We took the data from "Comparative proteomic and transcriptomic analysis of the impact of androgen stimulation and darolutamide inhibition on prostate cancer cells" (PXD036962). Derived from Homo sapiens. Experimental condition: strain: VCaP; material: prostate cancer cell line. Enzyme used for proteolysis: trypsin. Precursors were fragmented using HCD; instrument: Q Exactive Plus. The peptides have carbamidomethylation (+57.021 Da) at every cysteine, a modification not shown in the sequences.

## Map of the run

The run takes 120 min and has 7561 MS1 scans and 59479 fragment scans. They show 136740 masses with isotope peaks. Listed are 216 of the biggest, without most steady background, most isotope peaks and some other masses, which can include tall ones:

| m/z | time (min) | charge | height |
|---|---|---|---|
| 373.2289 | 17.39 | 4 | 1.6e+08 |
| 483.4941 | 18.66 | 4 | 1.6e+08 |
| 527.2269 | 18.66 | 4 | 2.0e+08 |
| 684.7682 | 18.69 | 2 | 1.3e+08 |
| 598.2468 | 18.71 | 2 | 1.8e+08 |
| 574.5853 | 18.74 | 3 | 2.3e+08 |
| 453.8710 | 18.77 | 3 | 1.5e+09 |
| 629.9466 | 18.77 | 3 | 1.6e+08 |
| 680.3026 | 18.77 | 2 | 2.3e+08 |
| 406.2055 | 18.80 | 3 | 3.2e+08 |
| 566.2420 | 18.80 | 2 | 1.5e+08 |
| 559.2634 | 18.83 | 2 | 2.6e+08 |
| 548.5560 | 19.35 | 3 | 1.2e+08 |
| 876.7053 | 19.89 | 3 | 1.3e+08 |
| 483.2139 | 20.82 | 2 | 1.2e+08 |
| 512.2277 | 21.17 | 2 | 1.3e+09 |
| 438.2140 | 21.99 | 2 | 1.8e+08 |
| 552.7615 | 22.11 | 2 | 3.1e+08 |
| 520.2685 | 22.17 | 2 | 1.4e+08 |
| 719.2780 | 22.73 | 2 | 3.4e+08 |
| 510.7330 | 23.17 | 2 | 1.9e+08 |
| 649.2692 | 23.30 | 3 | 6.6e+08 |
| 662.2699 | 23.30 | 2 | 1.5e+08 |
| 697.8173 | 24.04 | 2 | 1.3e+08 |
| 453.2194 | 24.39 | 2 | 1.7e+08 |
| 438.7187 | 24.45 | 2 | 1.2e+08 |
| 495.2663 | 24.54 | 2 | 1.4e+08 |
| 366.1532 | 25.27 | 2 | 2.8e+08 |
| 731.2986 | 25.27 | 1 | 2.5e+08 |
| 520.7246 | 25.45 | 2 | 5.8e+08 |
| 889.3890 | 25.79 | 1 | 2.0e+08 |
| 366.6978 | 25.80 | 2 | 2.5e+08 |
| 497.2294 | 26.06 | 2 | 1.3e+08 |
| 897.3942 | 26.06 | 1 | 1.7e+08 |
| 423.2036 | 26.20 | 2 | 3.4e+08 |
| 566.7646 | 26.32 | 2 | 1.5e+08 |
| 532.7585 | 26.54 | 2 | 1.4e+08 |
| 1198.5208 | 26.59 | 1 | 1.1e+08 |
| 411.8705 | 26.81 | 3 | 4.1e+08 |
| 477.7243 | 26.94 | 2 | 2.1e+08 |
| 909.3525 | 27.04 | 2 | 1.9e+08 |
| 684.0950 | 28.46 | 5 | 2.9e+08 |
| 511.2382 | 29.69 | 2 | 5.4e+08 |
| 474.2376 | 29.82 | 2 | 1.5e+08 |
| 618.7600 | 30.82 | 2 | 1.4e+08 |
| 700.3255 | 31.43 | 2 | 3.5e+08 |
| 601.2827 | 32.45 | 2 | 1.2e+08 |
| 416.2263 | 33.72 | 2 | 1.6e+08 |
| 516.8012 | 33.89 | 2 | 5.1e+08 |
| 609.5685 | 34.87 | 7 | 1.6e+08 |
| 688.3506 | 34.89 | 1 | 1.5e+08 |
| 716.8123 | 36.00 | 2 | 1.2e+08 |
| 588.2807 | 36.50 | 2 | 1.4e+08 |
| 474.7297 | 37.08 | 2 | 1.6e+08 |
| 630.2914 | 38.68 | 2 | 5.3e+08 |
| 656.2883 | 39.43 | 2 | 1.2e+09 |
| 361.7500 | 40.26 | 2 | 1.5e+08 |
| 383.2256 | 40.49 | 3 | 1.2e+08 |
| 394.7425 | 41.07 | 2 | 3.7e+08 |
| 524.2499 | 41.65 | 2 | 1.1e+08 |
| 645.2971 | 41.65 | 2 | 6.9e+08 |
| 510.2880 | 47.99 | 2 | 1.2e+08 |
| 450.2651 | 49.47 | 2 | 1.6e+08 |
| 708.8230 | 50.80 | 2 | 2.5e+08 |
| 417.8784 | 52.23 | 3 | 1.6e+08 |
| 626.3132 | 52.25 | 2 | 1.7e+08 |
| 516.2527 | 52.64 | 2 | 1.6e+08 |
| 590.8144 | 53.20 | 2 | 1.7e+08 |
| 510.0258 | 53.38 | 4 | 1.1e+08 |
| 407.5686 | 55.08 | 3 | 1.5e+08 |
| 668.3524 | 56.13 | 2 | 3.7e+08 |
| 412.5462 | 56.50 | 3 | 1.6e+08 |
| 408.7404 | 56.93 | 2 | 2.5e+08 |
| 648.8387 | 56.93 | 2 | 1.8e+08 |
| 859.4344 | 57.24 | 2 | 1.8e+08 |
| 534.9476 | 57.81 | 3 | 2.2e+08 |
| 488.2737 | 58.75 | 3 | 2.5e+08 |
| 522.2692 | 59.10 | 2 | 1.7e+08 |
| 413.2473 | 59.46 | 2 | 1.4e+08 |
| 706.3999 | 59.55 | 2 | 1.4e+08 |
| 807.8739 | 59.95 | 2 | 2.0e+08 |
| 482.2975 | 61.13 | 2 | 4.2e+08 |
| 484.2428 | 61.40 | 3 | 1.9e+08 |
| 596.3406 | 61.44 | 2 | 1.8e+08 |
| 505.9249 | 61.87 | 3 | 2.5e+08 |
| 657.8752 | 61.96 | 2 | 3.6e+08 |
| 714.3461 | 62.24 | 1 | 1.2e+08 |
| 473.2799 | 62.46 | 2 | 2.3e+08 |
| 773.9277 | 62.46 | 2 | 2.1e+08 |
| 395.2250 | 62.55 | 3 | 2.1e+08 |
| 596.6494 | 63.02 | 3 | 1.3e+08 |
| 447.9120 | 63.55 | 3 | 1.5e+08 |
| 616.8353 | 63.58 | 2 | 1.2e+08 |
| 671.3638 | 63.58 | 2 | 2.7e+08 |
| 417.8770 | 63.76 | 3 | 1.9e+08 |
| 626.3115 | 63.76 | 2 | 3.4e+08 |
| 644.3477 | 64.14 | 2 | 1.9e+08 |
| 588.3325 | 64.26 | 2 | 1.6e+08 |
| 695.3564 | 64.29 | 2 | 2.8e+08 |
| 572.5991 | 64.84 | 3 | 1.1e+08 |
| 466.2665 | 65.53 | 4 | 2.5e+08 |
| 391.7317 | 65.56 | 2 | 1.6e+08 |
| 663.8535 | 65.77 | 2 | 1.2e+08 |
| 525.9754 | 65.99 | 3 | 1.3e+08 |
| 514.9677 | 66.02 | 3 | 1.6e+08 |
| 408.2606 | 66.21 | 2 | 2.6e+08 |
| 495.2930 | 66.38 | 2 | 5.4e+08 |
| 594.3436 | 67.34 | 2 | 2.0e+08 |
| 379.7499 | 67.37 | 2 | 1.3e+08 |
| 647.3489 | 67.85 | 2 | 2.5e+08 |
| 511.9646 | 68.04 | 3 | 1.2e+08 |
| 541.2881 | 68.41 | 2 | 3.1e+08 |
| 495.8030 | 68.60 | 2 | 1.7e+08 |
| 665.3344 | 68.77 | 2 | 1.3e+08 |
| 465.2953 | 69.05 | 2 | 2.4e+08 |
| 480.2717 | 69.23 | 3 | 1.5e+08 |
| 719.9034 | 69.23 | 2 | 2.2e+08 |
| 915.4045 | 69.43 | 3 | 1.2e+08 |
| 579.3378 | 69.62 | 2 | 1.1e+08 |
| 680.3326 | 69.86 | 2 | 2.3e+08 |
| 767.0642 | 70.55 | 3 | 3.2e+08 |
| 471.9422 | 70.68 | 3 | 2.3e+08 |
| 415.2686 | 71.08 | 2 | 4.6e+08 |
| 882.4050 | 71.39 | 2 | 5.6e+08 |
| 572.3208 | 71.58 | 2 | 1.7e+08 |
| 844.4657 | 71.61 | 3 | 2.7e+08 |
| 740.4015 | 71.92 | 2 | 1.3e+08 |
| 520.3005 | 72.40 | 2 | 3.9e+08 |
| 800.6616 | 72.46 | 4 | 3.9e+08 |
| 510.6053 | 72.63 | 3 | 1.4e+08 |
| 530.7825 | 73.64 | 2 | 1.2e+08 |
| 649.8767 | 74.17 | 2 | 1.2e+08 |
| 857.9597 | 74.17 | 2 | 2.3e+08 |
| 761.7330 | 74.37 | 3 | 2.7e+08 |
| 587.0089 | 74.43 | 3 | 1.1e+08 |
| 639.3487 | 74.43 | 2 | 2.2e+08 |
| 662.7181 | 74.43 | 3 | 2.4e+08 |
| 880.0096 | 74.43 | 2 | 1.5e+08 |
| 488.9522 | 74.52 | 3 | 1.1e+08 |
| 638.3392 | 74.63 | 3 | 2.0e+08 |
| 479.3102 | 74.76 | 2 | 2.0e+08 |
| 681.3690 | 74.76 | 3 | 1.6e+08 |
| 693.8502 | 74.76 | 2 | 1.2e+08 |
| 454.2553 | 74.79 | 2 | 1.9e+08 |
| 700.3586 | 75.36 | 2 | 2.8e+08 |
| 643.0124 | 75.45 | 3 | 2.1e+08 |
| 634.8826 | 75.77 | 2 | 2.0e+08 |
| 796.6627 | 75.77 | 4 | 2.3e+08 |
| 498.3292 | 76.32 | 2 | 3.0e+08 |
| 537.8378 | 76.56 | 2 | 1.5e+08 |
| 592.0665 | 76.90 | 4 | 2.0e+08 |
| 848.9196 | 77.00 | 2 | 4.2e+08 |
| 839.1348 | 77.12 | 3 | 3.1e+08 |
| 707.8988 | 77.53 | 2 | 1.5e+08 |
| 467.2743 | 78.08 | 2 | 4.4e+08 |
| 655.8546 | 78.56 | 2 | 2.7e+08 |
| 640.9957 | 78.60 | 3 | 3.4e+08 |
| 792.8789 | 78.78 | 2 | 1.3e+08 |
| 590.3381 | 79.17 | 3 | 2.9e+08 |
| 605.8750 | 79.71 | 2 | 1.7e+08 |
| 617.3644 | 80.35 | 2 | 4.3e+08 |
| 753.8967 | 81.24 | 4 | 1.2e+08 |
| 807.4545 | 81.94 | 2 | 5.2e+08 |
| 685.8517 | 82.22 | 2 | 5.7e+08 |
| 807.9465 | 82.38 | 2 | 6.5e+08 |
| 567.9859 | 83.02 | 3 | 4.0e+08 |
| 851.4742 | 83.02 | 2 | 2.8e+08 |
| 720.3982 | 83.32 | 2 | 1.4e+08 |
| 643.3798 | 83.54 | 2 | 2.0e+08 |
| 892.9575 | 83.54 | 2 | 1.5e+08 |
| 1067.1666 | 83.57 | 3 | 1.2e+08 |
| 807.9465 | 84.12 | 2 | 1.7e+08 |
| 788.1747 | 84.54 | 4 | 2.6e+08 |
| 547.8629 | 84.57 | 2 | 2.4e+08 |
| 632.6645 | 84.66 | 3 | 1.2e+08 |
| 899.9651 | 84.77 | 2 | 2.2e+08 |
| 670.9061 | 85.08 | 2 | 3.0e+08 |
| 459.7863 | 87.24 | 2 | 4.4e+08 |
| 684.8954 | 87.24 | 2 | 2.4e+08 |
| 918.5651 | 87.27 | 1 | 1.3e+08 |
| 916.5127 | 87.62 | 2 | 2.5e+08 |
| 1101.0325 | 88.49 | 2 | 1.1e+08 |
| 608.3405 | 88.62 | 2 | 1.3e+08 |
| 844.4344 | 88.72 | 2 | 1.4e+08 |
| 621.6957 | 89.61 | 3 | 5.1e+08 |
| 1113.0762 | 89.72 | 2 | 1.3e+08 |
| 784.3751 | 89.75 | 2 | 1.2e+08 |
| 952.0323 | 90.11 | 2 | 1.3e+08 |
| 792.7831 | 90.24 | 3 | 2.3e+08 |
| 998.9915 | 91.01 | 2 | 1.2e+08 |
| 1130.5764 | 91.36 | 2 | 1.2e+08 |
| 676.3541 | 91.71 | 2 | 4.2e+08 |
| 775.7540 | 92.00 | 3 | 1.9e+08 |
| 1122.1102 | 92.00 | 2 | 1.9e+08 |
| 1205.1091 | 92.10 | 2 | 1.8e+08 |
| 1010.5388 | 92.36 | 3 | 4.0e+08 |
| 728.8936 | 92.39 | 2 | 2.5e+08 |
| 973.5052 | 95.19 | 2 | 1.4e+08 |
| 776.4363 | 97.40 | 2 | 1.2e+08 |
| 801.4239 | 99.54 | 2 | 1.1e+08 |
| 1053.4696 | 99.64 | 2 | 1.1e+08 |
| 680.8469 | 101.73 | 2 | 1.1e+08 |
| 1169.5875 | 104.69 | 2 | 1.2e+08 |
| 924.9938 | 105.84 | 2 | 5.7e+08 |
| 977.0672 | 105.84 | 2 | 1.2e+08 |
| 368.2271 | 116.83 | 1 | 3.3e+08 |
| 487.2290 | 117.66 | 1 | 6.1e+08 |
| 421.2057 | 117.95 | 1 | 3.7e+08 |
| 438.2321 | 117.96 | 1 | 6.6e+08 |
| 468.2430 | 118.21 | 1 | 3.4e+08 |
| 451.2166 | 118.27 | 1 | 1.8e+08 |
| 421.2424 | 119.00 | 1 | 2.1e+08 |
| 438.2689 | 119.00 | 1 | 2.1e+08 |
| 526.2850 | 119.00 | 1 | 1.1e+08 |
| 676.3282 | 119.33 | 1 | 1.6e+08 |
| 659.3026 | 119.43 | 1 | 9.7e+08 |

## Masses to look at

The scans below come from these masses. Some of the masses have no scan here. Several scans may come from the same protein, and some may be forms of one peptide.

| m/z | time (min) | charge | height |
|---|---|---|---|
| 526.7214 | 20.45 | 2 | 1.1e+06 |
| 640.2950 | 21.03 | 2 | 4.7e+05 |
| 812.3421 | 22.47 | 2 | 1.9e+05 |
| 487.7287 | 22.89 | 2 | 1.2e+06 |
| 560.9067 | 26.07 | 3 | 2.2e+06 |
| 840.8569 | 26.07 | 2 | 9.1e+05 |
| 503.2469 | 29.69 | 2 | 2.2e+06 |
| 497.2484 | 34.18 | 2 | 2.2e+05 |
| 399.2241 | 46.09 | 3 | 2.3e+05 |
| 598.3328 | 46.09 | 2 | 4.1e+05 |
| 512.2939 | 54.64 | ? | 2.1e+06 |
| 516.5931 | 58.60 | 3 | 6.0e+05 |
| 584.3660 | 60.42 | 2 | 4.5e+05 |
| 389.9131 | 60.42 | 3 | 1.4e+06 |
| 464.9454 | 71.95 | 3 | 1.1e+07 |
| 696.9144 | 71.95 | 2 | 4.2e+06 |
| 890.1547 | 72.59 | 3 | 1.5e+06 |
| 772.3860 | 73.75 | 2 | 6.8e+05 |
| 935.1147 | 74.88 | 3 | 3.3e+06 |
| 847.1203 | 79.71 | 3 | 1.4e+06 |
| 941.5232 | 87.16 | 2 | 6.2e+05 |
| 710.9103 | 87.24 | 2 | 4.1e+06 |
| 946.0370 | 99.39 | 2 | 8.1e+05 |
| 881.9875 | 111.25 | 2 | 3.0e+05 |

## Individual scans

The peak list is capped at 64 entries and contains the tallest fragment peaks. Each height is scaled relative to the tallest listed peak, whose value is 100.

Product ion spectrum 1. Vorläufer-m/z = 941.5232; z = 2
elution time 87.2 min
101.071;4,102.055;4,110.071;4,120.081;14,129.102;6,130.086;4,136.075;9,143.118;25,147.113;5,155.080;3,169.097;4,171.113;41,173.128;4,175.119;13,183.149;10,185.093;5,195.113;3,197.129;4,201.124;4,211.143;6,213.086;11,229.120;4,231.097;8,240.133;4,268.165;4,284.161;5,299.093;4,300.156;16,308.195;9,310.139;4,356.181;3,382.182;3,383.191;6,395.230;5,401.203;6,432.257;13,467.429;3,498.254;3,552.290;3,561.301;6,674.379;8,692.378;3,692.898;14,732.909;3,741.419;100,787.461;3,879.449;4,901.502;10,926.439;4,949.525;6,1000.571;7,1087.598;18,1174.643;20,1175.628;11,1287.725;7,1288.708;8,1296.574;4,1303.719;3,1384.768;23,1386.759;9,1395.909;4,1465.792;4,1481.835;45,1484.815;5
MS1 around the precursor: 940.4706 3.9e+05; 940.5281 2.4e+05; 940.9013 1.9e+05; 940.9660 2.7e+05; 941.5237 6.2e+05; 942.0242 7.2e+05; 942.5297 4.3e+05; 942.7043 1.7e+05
Assigned peaks: y1 +R = 175.119, y4 +GLS = 432.257, y5 +E = 561.301, y6 +L = 674.379, y7 +L = 787.461, y8 +N = 901.502, y9 +V = 1000.571, y10 +S = 1087.598, y11 +S = 1174.643, y12 +L = 1287.725, y13 +P = 1384.768, y13(2+) = 692.898, y14 +P = 1481.835, y14(2+) = 741.419, b2 +AV = 171.113, b3 +E = 300.156, b4 +T = 401.203, b5 +P = 498.254, y14-NH3(2+) = 732.909, b4-H2O = 383.191, b13-H2O = 1303.719, a2 = 143.118, int LS-CO = 173.128, int PL-CO = 183.149, int PP = 195.113, int LS = 201.124, int PL = 211.143, int ET-H2O = 213.086, int VE = 229.120, int ET = 231.097, int PPL = 308.195, int PPLS = 395.230, imm E = 102.055
First choice: AVETPPLSSVNLLEGLSR
Match probability: 0.90
Source protein: GTPase-activating protein and VPS9 domain-containing protein 1 (GAPVD1, Q14C86)

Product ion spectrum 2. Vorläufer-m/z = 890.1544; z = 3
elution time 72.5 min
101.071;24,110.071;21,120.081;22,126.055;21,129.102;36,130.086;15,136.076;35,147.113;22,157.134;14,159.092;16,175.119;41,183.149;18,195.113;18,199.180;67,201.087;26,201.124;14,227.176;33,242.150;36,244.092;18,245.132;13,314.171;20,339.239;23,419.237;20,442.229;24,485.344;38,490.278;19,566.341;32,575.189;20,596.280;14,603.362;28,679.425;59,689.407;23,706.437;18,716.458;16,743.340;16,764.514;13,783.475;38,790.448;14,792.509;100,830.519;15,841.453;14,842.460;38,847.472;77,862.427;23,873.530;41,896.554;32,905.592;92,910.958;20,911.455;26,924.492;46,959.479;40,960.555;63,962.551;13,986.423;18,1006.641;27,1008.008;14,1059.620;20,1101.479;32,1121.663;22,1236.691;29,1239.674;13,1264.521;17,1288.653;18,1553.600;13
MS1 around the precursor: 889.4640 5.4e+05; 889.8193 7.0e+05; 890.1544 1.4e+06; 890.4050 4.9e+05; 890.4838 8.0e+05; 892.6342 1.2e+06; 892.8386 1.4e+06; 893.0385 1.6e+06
Assigned peaks: y1 +K = 147.113, y4 +PLK = 485.344, y7 +GM[+15.9949]T = 790.448, y8 +G = 847.472, y9 +L = 960.555, y10 +V = 1059.620, b5 = 566.341, b6 +L = 679.425, b7 +L = 792.509, b8 +L = 905.592, b9 +T = 1006.641, b10 +D = 1121.663, b11 +D = 1236.691, y1-H2O = 129.102, y1-NH3 = 130.086, y8-CH4SO = 783.475, y9-CH4SO = 896.554, a7 = 764.514, int PLK = 339.239, imm Q = 101.071
First choice: RPNVVLLLTDDQDEVLGGM[+15.9949]TPLKK with an M+1 precursor
Match probability: 0.98
Source protein: N-acetylglucosamine-6-sulfatase (GNS, P15586)

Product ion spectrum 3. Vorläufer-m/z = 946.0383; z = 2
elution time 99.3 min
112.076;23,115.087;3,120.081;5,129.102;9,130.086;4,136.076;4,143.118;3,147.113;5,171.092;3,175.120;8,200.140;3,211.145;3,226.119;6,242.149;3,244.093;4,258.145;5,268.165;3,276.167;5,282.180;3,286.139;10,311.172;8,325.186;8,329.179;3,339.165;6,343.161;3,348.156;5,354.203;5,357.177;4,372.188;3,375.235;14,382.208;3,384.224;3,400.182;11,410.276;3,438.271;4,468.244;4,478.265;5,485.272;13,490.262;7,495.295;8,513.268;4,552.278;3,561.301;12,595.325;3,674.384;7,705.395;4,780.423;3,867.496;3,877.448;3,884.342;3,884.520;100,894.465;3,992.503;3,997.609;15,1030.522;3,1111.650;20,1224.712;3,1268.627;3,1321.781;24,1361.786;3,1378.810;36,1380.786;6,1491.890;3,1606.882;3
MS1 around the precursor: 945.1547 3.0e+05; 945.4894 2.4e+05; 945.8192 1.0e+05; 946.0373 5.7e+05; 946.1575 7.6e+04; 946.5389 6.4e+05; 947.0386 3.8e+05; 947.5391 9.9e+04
Assigned peaks: y1 +R = 175.120, y2 +T = 276.167, y3 +V = 375.235, y4 +D = 490.262, y5 +A = 561.301, y6 +L = 674.384, y8 +PL = 884.520, y9 +I = 997.609, y10 +N = 1111.650, y12 +PL = 1321.781, y13 +G = 1378.810, y14 +L = 1491.890, b2 +[+27.9949]-KE = 286.139, b3 +G = 343.161, b4 +G = 400.182, b5 +L = 513.268, b8 +GPL = 780.423, b9 +N = 894.465, y8-NH3 = 867.496, y13-NH3 = 1361.786, b6-H2O = 552.278, b9-NH3 = 877.448, a1 = 129.102, a2 = 258.145, a4 = 372.188, a5 = 485.272, int PL = 211.145, int EGG = 244.093, int LGP = 268.165, int PLN = 325.186, int EGGL = 357.177, int GPLN = 382.208, int PLNI = 438.271
First choice: [+27.9949]-KEGGLGPLNIPLLADVTR
Match probability: 0.45
Other candidates: K[+27.9949]EGGLGPLNIPLLADVTR (prob. 0.30); anything else (prob. 0.25)
Localization is not certain.
Source protein: Peroxiredoxin-2 (PRDX2, P32119), if the peptide is right

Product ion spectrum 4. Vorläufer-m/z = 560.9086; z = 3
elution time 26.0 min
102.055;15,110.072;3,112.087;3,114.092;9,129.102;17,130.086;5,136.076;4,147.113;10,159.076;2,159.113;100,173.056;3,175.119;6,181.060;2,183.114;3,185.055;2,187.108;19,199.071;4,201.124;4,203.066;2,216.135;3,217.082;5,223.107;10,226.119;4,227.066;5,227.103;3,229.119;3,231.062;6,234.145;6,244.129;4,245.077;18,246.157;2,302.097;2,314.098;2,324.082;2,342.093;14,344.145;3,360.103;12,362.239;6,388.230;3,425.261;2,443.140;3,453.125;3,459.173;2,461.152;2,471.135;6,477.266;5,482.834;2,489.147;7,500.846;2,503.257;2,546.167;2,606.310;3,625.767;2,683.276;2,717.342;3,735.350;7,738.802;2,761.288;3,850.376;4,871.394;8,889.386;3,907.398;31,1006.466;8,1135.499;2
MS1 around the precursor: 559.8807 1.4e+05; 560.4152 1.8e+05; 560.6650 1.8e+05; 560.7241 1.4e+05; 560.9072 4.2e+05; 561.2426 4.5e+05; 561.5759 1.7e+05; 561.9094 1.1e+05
Assigned peaks: y1 +K = 147.113, y2 +S = 234.145, y3 +K = 362.239, y4 +D = 477.266, y5 +E = 606.310, y6 +E = 735.350, y7 +D = 850.376, y8 +G = 907.398, y9 +V = 1006.466, y10 +E = 1135.499, y11(2+) +D = 625.767, y12(2+) +D = 683.276, b2 +SV = 187.108, y1-H2O = 129.102, y1-NH3 = 130.086, y2-H2O = 216.135, y6-H2O = 717.342, y8-H2O = 889.386, y13-H2O(2+) = 738.802, a2 = 159.113, int GD = 173.056, int VE-CO = 201.124, int DD-CO = 203.066, int ED-CO = 217.082, int ED-H2O = 227.066, int VE = 229.119, int DD = 231.062, int DK = 244.129, int ED = 245.077, int GDE = 302.097, int EDD-H2O = 342.093, int VED = 344.145, int EDD = 360.103, int VEDD = 459.173, int EDDE = 489.147, imm E = 102.055
First choice: SVEDDEVGDEEDKSK
Match probability: 0.99
Source protein: Bridge-like lipid transfer protein family member 2 (BLTP2, Q14667)

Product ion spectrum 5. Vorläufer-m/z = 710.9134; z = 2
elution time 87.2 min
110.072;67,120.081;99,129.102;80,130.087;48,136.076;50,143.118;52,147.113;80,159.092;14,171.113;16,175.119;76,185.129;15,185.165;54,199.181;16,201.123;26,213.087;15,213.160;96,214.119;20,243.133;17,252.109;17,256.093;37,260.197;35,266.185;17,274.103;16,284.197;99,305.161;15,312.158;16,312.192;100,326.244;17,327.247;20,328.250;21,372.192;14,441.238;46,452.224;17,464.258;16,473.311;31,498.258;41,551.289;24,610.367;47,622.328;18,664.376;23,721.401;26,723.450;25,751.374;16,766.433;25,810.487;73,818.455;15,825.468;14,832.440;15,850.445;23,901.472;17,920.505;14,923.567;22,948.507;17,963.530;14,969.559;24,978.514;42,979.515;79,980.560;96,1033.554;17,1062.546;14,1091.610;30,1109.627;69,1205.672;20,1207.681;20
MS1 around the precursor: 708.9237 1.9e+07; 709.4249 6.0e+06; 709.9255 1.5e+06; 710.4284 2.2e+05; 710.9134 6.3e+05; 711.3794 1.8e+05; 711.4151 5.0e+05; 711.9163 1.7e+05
Assigned peaks: y1 +K = 147.113, y2 +L = 260.197, y4 +NV = 473.311, y5 +H = 610.367, y6 +L = 723.450, y7 +S = 810.487, y8 +L = 923.567, y10 +EG = 1109.627, b3 +[+27.9949]-LGI = 312.192, b4 +E = 441.238, b5 +G = 498.258, b9 = 948.507, b10 +N = 1062.546, y1-H2O = 129.102, y1-NH3 = 130.087, y10-H2O = 1091.610, y11-NH3 = 1205.672, a2 = 171.113, a3 = 284.197, int SLHN = 452.224, int LHNV = 464.258, imm H = 110.072
First choice: [+27.9949]-LGIEGLSLHNVLK
Match probability: 0.90
Source protein: UDP-glucose:glycoprotein glucosyltransferase 1 (UGGT1, Q9NYU2)

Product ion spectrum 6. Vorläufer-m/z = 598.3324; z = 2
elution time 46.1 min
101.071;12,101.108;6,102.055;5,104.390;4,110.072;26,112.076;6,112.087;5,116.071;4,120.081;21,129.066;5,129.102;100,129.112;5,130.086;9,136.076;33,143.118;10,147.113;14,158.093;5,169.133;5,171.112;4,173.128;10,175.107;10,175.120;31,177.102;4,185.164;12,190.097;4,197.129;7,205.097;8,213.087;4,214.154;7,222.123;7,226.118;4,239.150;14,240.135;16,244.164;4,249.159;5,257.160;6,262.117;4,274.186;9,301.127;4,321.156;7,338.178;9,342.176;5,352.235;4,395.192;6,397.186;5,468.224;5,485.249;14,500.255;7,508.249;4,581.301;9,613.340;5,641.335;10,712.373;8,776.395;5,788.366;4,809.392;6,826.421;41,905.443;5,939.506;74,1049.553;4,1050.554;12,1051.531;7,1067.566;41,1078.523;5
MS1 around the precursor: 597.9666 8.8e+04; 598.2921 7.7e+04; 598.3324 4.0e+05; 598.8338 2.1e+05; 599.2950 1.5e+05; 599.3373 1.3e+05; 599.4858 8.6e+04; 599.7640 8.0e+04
Assigned peaks: y1 +R = 175.120, y2 +Y = 338.178, y3 +F = 485.249, y5 +NI = 712.373, y6 +N = 826.421, y7 +I = 939.506, y8 +Q = 1067.566, b2 +KQ = 257.160, y1-NH3 = 158.093, y2-NH3 = 321.156, y3-NH3 = 468.224, y6-NH3 = 809.392, y8-NH3 = 1050.554, b2-H2O = 239.150, b2-NH3 = 240.135, b3-H2O = 352.235, b5-NH3 = 581.301, a1 = 101.108, int INN = 342.176, imm Q = 101.071, imm R-NH3 = 112.087, imm F = 120.081, imm R = 129.112, imm Y = 136.076
First choice: KQINNIFYR
Match probability: 0.99
Source protein: Serine/threonine-protein phosphatase 2A 56 kDa regulatory subunit gamma isoform (PPP2R5C, Q13362)

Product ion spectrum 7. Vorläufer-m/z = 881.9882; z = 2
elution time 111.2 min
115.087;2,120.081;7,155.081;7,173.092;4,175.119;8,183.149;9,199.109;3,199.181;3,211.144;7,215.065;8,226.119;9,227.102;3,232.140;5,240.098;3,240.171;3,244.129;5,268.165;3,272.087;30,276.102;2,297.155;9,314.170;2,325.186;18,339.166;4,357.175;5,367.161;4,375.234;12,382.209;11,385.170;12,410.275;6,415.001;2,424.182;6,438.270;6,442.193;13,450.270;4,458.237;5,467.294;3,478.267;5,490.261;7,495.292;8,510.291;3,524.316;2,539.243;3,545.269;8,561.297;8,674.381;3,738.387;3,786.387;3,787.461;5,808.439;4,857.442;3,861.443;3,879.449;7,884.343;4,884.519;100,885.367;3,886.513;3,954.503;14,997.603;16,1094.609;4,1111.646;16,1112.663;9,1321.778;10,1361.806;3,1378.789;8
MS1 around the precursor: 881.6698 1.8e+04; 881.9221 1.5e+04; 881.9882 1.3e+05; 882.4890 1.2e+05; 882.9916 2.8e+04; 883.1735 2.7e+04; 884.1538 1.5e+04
Assigned peaks: y1 +R = 175.119, y3 +VT = 375.234, y4 +D = 490.261, y5 +A = 561.297, y6 +L = 674.381, y7 +L = 787.461, y8 +P = 884.519, y9 +I = 997.603, y10 +N = 1111.646, y12 +PL = 1321.778, y13 +G = 1378.789, b2 +[+27.9949]-EG = 215.065, b3 +G = 272.087, b4 +L = 385.170, b5 +G = 442.193, b6 +P = 539.243, b9 +LNI = 879.449, y10-NH3 = 1094.609, b4-H2O = 367.161, b5-H2O = 424.182, b9-H2O = 861.443, a4 = 357.175, int GP = 155.081, int PL-CO = 183.149, int PL = 211.144, int LGP = 268.165, int PLN = 325.186, int GPLN = 382.209, int PLNI = 438.270, int PLLAD = 510.291
First choice: [+27.9949]-EGGLGPLNIPLLADVTR
Match probability: 0.90
Source protein: Peroxiredoxin-2 (PRDX2, P32119)

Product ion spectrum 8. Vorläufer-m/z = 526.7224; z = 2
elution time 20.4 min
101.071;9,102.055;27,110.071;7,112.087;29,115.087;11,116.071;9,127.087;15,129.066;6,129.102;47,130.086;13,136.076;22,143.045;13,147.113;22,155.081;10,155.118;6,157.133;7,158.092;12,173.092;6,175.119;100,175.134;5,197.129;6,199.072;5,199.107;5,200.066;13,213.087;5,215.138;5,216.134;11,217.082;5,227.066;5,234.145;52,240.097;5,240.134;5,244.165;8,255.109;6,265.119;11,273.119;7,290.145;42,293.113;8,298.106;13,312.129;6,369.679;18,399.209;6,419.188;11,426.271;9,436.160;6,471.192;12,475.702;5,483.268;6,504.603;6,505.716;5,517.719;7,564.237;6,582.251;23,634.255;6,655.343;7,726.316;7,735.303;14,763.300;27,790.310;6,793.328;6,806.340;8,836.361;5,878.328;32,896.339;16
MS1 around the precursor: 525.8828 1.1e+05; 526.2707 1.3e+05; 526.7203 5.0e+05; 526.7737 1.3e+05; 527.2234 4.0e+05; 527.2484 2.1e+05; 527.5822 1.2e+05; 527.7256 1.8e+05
Assigned peaks: y1 +R = 175.119, y2 +D = 290.145, y3 +E = 419.188, y4 +Y = 582.251, y5(2+) +R = 369.679, b2 +[+27.9949]-GG = 143.045, b3 +G = 200.066, b5 +DR = 471.192, b6 +Y = 634.255, b7 +E = 763.300, b8 +D = 878.328, y1-NH3 = 158.092, y2-NH3 = 273.119, y4-H2O = 564.237, y8-NH3(2+) = 475.702, a7 = 735.303, p-H2O(2+) = 517.719, int YE-CO = 265.119, int YE = 293.113, imm E = 102.055, imm R-NH3 = 112.087, imm Y = 136.076
First choice: [+27.9949]-GGGDRYEDR
Match probability: 0.90
Source protein: Eukaryotic translation initiation factor 4B (EIF4B, P23588)

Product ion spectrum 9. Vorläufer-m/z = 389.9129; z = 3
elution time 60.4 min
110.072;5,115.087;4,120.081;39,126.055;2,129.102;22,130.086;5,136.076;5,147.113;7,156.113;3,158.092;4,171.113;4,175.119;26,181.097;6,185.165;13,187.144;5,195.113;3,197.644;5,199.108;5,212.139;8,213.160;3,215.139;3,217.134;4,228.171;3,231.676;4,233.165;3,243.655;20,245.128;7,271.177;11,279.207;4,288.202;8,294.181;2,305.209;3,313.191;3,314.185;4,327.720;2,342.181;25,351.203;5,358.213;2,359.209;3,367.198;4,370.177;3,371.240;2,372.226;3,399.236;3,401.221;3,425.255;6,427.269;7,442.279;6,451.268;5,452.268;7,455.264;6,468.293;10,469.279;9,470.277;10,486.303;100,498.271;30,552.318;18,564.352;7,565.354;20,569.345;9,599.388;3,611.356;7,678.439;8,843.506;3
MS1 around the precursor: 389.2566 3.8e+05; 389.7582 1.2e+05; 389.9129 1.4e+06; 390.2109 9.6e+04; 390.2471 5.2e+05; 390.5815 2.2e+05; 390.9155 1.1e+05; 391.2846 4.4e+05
Assigned peaks: y1 +R = 175.119, y2 +I = 288.202, y4 +PT = 486.303, y4(2+) = 243.655, y5 +I = 599.388, y7 +PF = 843.506, b2 +VK = 228.171, b5 +PPF = 569.345, y1-NH3 = 158.092, y2-NH3 = 271.177, y3-H2O = 371.240, y3-NH3 = 372.226, y4-H2O = 468.293, y4-NH3 = 469.279, b5-NH3 = 552.318, int PT-CO = 171.113, int PT-H2O = 181.097, int TI-CO = 187.144, int PP = 195.113, int PT = 199.108, int TI = 215.139, int PF-CO = 217.134, int PF = 245.128, int PPF = 342.181, int PFI = 358.213, int PPFI = 455.264, int KPPF = 470.277, imm F = 120.081
First choice: VKPPFIPTIR
Match probability: 0.98
Source protein: Serine/threonine-protein kinase N2 (PKN2, Q16513)

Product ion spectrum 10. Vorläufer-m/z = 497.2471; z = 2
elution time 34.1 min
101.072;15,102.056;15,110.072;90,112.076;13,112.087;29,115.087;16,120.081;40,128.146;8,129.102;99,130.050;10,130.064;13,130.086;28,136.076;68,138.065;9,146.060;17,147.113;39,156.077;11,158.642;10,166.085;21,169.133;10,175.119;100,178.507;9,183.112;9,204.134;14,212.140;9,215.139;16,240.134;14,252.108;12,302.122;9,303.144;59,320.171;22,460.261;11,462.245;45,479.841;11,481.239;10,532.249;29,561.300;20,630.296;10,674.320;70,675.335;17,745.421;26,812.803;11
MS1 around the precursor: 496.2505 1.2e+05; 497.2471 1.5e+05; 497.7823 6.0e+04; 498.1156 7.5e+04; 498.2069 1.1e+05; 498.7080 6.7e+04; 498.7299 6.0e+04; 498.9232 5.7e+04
Assigned peaks: no assignments
First choice: no peptide assigned

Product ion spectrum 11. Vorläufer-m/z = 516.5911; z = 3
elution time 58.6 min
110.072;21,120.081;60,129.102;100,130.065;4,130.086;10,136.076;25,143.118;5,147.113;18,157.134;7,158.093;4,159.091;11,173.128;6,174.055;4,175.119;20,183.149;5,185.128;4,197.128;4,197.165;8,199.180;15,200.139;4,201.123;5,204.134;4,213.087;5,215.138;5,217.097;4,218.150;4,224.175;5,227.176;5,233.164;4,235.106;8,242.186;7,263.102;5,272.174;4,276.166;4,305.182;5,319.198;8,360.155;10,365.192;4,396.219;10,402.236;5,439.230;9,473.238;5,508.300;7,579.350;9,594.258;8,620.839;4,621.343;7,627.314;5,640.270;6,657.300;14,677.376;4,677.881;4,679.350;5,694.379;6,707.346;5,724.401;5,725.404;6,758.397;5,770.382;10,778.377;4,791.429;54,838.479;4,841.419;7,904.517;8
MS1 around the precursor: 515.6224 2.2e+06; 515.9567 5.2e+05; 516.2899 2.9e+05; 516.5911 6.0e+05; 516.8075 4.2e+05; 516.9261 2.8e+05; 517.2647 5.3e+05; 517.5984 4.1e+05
Assigned peaks: y1 +R = 175.119, y2 +T = 276.166, y3 +Y = 439.230, y4 +W[+31.9898] = 657.300, y5 +L = 770.382, y6 +A = 841.419, b3 +NLH = 365.192, b6 +GDG = 594.258, b7 +I = 707.346, b8 +A = 778.377, y1-NH3 = 158.093, y4-NH3 = 640.270, a2 = 200.139, a7 = 679.350, imm H = 110.072, imm Y = 136.076, imm W = 159.091
First choice: NLHGDGIALW[+31.9898]YTR
Match probability: 0.90
Source protein: Vesicular integral-membrane protein VIP36 (LMAN2, Q12907)

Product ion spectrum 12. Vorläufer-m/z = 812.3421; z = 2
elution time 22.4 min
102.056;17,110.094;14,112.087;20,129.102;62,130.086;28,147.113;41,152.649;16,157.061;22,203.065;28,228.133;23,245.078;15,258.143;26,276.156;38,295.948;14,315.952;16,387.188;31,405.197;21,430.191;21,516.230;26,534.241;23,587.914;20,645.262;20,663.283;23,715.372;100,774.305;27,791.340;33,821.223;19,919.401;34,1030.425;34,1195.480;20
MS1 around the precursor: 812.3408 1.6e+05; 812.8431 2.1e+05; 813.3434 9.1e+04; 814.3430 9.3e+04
Assigned peaks: y1 +K = 147.113, y2 +E = 276.156, y3 +E = 405.197, y4 +E = 534.241, y5 +E = 663.283, y6 +Q = 791.340, y7 +Q = 919.401, b2 +SD = 203.065, b4 +LN = 430.191, y1-H2O = 129.102, y1-NH3 = 130.086, y2-H2O = 258.143, y3-H2O = 387.188, y4-H2O = 516.230, y8-NH3 = 1030.425, int LN = 228.133, imm E = 102.056
First choice: SDLNM[+15.9949]QQQEEEEK
Match probability: 0.99
Source protein: Bridge-like lipid transfer protein family member 2 (BLTP2, Q14667)

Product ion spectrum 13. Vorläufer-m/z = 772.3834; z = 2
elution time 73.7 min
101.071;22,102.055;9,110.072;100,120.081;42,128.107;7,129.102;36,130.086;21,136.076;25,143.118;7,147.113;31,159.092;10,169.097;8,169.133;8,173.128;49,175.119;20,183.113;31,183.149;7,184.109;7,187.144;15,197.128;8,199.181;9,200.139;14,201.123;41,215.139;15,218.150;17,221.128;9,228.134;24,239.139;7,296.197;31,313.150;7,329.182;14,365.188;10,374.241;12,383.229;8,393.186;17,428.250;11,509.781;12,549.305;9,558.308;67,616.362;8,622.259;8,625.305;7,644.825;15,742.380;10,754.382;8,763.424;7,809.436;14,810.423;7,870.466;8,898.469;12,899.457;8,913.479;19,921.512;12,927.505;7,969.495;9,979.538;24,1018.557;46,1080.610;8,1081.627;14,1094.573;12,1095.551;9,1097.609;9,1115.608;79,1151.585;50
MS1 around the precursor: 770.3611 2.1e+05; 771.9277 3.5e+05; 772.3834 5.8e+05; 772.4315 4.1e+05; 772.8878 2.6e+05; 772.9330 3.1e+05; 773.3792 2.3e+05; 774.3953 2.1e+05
Assigned peaks: y1 +R = 175.119, y4 +WYT = 625.305, y6 +AL = 809.436, y8 +GI = 979.538, y9 +D = 1094.573, y10 +G = 1151.585, y11(2+) +H = 644.825, b3 +[+27.9949]-NLH = 393.186, b6 +GDG = 622.259, a2 = 228.134, imm H = 110.072, imm Y = 136.076, imm W = 159.092
First choice: [+27.9949]-NLHGDGIALWYTR
Match probability: 0.60
Other candidates: anything else (prob. 0.40)
Source protein: Vesicular integral-membrane protein VIP36 (LMAN2, Q12907), if the peptide is right

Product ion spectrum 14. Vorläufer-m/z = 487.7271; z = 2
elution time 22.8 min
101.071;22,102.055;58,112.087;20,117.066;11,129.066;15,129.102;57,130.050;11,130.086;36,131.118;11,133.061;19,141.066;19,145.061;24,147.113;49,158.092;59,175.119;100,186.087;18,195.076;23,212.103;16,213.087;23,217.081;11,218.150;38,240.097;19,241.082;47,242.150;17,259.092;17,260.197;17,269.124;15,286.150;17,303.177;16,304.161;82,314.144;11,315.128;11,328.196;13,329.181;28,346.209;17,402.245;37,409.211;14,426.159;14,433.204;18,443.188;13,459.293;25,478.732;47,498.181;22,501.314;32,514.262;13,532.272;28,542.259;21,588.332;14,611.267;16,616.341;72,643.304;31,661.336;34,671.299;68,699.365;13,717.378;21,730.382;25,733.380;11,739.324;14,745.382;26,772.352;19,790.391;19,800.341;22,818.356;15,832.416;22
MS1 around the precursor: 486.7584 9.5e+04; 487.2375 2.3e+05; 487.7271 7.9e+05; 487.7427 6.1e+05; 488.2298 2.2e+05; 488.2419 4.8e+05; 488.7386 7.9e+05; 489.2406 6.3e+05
Assigned peaks: y1 +R = 175.119, y2 +E = 304.161, y3 +E = 433.204, y4 +V = 532.272, y6(2+) +RE = 409.211, b2 +[+27.9949]-ER = 314.144, b3 +E = 443.188, b4 +V = 542.259, b5 +E = 671.299, b6 +E = 800.341, y1-NH3 = 158.092, y4-H2O = 514.262, y5-H2O = 643.304, b3-NH3 = 426.159, a1 = 130.050, a2 = 286.150, a6 = 772.352, imm E = 102.055, imm R-NH3 = 112.087
First choice: [+27.9949]-EREVEER
Match probability: 0.60
Other candidates: anything else (prob. 0.40)
Source protein: Eukaryotic translation initiation factor 4B (EIF4B, P23588), if the peptide is right

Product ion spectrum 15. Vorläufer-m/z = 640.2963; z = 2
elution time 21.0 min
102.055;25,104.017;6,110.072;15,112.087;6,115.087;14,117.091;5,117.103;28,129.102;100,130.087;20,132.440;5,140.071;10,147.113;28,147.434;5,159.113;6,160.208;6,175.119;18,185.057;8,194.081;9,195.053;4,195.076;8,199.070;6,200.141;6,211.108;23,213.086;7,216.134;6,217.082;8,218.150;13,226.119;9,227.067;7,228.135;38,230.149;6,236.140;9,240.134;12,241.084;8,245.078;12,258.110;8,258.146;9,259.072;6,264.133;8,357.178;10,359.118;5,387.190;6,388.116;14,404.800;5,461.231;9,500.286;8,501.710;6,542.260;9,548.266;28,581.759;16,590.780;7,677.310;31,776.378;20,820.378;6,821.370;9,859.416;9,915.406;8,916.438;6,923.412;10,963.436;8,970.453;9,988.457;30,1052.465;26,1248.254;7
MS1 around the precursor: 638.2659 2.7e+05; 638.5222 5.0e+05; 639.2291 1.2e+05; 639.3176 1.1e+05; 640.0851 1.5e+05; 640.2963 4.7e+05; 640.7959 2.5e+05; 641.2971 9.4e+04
Assigned peaks: y1 +K = 147.113, y2 +A = 218.150, y4 +NE = 461.231, y5 +S = 548.266, y6 +E = 677.310, y7 +V = 776.378, y8 +M[+15.9949] = 923.412, y9 +E = 1052.465, b2 +VQ = 228.135, b3 +E = 357.178, y1-H2O = 129.102, y1-NH3 = 130.087, y8-CH4SO = 859.416, y9-CH4SO = 988.457, y10-H2O(2+) = 581.759, b2-NH3 = 211.108, a2 = 200.141, imm E = 102.055
First choice: VQEM[+15.9949]VESNEAK
Match probability: 0.99
Source protein: GTPase-activating protein and VPS9 domain-containing protein 1 (GAPVD1, Q14C86)

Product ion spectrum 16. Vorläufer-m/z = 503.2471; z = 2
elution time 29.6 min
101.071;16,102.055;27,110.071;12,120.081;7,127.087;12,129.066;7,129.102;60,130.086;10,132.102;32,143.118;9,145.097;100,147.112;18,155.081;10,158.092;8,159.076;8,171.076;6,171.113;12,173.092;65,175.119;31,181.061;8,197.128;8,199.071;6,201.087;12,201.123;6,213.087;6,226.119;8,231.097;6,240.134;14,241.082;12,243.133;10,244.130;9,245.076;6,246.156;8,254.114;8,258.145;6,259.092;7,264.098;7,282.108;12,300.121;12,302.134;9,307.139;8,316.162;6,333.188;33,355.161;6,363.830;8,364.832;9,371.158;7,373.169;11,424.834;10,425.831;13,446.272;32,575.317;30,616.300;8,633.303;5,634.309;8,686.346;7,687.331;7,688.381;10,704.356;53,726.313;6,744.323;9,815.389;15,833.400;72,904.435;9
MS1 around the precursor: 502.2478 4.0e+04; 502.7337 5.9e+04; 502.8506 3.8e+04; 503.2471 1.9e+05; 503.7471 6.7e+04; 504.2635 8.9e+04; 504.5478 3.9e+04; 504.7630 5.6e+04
Assigned peaks: y1 +R = 175.119, y2 +A = 246.156, y3 +S = 333.188, y4 +L = 446.272, y5 +E = 575.317, y6 +E = 704.356, y7 +E = 833.400, y8 +A = 904.435, b2 +TA = 173.092, b3 +E = 302.134, y1-NH3 = 158.092, y3-NH3 = 316.162, y6-H2O = 686.346, y6-NH3 = 687.331, y7-H2O = 815.389, b2-H2O = 155.081, a2 = 145.097, int SA = 159.076, int AE = 201.087, int LS = 201.123, int EE-CO = 231.097, int EE-H2O = 241.082, int EL = 243.133, int EE = 259.092, imm E = 102.055
First choice: TAEEELSAR
Match probability: 0.99
Source protein: Bridge-like lipid transfer protein family member 2 (BLTP2, Q14667)

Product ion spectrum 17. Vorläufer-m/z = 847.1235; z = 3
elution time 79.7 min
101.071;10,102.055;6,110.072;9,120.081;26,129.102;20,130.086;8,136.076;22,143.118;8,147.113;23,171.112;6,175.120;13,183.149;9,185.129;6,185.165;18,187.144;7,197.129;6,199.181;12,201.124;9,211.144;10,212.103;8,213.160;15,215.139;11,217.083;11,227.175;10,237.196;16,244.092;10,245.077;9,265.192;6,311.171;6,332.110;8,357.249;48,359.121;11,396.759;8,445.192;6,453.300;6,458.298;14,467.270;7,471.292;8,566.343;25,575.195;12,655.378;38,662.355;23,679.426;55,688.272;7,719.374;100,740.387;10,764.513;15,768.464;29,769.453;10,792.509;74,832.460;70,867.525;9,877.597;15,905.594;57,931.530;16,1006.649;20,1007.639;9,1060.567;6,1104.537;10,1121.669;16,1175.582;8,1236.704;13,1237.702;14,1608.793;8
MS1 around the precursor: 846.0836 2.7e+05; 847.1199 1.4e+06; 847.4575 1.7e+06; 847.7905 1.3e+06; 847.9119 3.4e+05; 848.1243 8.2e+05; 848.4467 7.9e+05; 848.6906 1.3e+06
Assigned peaks: y1 +K = 147.113, y3 +PL = 357.249, y4 +T = 458.298, y6 +GM[+15.9949] = 662.355, y7 +G = 719.374, y8 +L = 832.460, y9 +V = 931.530, y10 +E = 1060.567, b4 = 467.270, b5 +V = 566.343, b6 +L = 679.426, b7 +L = 792.509, b7(2+) = 396.759, b8 +L = 905.594, b8(2+) = 453.300, b9 +T = 1006.649, b10 +D = 1121.669, b11 +D = 1236.704, b13(2+) +QD = 740.387, y1-H2O = 129.102, y1-NH3 = 130.086, y7-CH4SO = 655.378, y8-CH4SO = 768.464, y9-CH4SO = 867.525, a7 = 764.513, a8 = 877.597, int LG-CO = 143.118, int LG = 171.112, int PL-CO = 183.149, int VL-CO = 185.165, int LT-CO = 187.144, int LT-H2O = 197.129, int LL-CO = 199.181, int PL = 211.144, int PN = 212.103, int VL = 213.160, int LT = 215.139, int TD = 217.083, int LL = 227.175, int DQ = 244.092, int DE = 245.077, int PNV = 311.171, int TDD = 332.110, int DDQ = 359.121, int LTDD = 445.192, imm Q = 101.071, imm E = 102.055, b11+i = 1237.702
First choice: RPNVVLLLTDDQDEVLGGM[+15.9949]TPLK
Match probability: 0.99
Source protein: N-acetylglucosamine-6-sulfatase (GNS, P15586)

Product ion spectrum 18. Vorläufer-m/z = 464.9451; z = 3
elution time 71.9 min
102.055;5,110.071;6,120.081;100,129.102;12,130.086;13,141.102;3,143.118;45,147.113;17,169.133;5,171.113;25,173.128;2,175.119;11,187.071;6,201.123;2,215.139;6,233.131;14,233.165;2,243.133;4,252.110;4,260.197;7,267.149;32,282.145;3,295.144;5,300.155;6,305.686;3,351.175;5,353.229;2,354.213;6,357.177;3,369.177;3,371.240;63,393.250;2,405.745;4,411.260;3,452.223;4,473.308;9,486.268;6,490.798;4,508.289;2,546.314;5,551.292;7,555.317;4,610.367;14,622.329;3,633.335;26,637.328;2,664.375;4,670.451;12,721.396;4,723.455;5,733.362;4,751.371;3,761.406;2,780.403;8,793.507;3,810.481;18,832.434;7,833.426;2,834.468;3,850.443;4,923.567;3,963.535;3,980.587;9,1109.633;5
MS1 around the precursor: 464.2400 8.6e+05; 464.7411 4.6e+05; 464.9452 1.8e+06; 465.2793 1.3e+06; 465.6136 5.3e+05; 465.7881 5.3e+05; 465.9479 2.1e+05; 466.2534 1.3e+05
Against scan 5, the neutral mass is about 28.00 Da lighter. Recurring here: that scan's y1, y2, y4, y5, y6, y7, y8 and y10.
Assigned peaks: y1 +K = 147.113, y2 +L = 260.197, y4 +NV = 473.308, y5 +H = 610.367, y5(2+) = 305.686, y6 +L = 723.455, y7 +S = 810.481, y7(2+) = 405.745, y8 +L = 923.567, y9 +G = 980.587, y9(2+) = 490.798, y10 +E = 1109.633, y10(2+) = 555.317, b2 +LG = 171.113, y1-H2O = 129.102, y1-NH3 = 130.086, y10-H2O(2+) = 546.314, a2 = 143.118, int GIE-H2O = 282.145, int GIE = 300.155, int HNV = 351.175, int GIEG = 357.177, int SLHN = 452.223, imm E = 102.055, imm H = 110.071
First choice: LGIEGLSLHNVLK
Match probability: 0.99
Source protein: UDP-glucose:glycoprotein glucosyltransferase 1 (UGGT1, Q9NYU2)
Probable co-eluting peptide: FFFDPVR/2 at m/z 464.24, with y1 = 175.119, b2 = 295.144, y3 = 371.240, y4 = 486.268, y5 = 633.335, y6 = 780.403

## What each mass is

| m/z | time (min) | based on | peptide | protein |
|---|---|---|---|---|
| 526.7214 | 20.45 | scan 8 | [+27.9949]-GGGDRYEDR | EIF4B |
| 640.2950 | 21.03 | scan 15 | VQEM[+15.9949]VESNEAK | GAPVD1 |
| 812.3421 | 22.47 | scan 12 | SDLNM[+15.9949]QQQEEEEK | BLTP2 |
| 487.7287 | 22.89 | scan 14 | [+27.9949]-EREVEER (uncertain) | EIF4B, if the peptide is right |
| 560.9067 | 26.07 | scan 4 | SVEDDEVGDEEDKSK | BLTP2 |
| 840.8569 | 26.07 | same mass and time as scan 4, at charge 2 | SVEDDEVGDEEDKSK | BLTP2 |
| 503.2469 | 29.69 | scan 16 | TAEEELSAR | BLTP2 |
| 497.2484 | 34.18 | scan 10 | unlabelled | - |
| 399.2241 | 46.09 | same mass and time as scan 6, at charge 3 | KQINNIFYR | PPP2R5C |
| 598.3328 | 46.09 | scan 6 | KQINNIFYR | PPP2R5C |
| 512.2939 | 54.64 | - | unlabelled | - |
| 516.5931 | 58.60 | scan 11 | NLHGDGIALW[+31.9898]YTR | LMAN2 |
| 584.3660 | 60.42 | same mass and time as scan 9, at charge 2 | VKPPFIPTIR | PKN2 |
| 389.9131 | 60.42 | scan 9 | VKPPFIPTIR | PKN2 |
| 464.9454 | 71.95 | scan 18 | LGIEGLSLHNVLK | UGGT1 |
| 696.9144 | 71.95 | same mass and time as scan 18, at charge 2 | LGIEGLSLHNVLK | UGGT1 |
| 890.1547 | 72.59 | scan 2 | RPNVVLLLTDDQDEVLGGM[+15.9949]TPLKK with an M+1 precursor | GNS |
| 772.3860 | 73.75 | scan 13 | [+27.9949]-NLHGDGIALWYTR (uncertain) | LMAN2, if the peptide is right |
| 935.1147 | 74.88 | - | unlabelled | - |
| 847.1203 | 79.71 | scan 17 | RPNVVLLLTDDQDEVLGGM[+15.9949]TPLK | GNS |
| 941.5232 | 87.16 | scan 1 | AVETPPLSSVNLLEGLSR | GAPVD1 |
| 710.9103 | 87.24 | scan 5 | [+27.9949]-LGIEGLSLHNVLK | UGGT1 |
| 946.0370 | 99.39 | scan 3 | [+27.9949]-KEGGLGPLNIPLLADVTR (only a guess) | PRDX2, if the peptide is right |
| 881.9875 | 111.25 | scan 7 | [+27.9949]-EGGLGPLNIPLLADVTR | PRDX2 |

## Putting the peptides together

- Scans 1 and 15: 2 peptides of GTPase-activating protein and VPS9 domain-containing protein 1 (GAPVD1, Q14C86). These scans cover residues 247-257 and 387-404 of its 1478 residues.
- Scans 2 and 17: 2 peptides of N-acetylglucosamine-6-sulfatase (GNS, P15586). These scans cover residues 46-69 of its 552 residues.
- Scans 4, 12 and 16: 3 peptides of Bridge-like lipid transfer protein family member 2 (BLTP2, Q14667). These scans cover residues 1430-1438, 2034-2048 and 2199-2211 of its 2235 residues.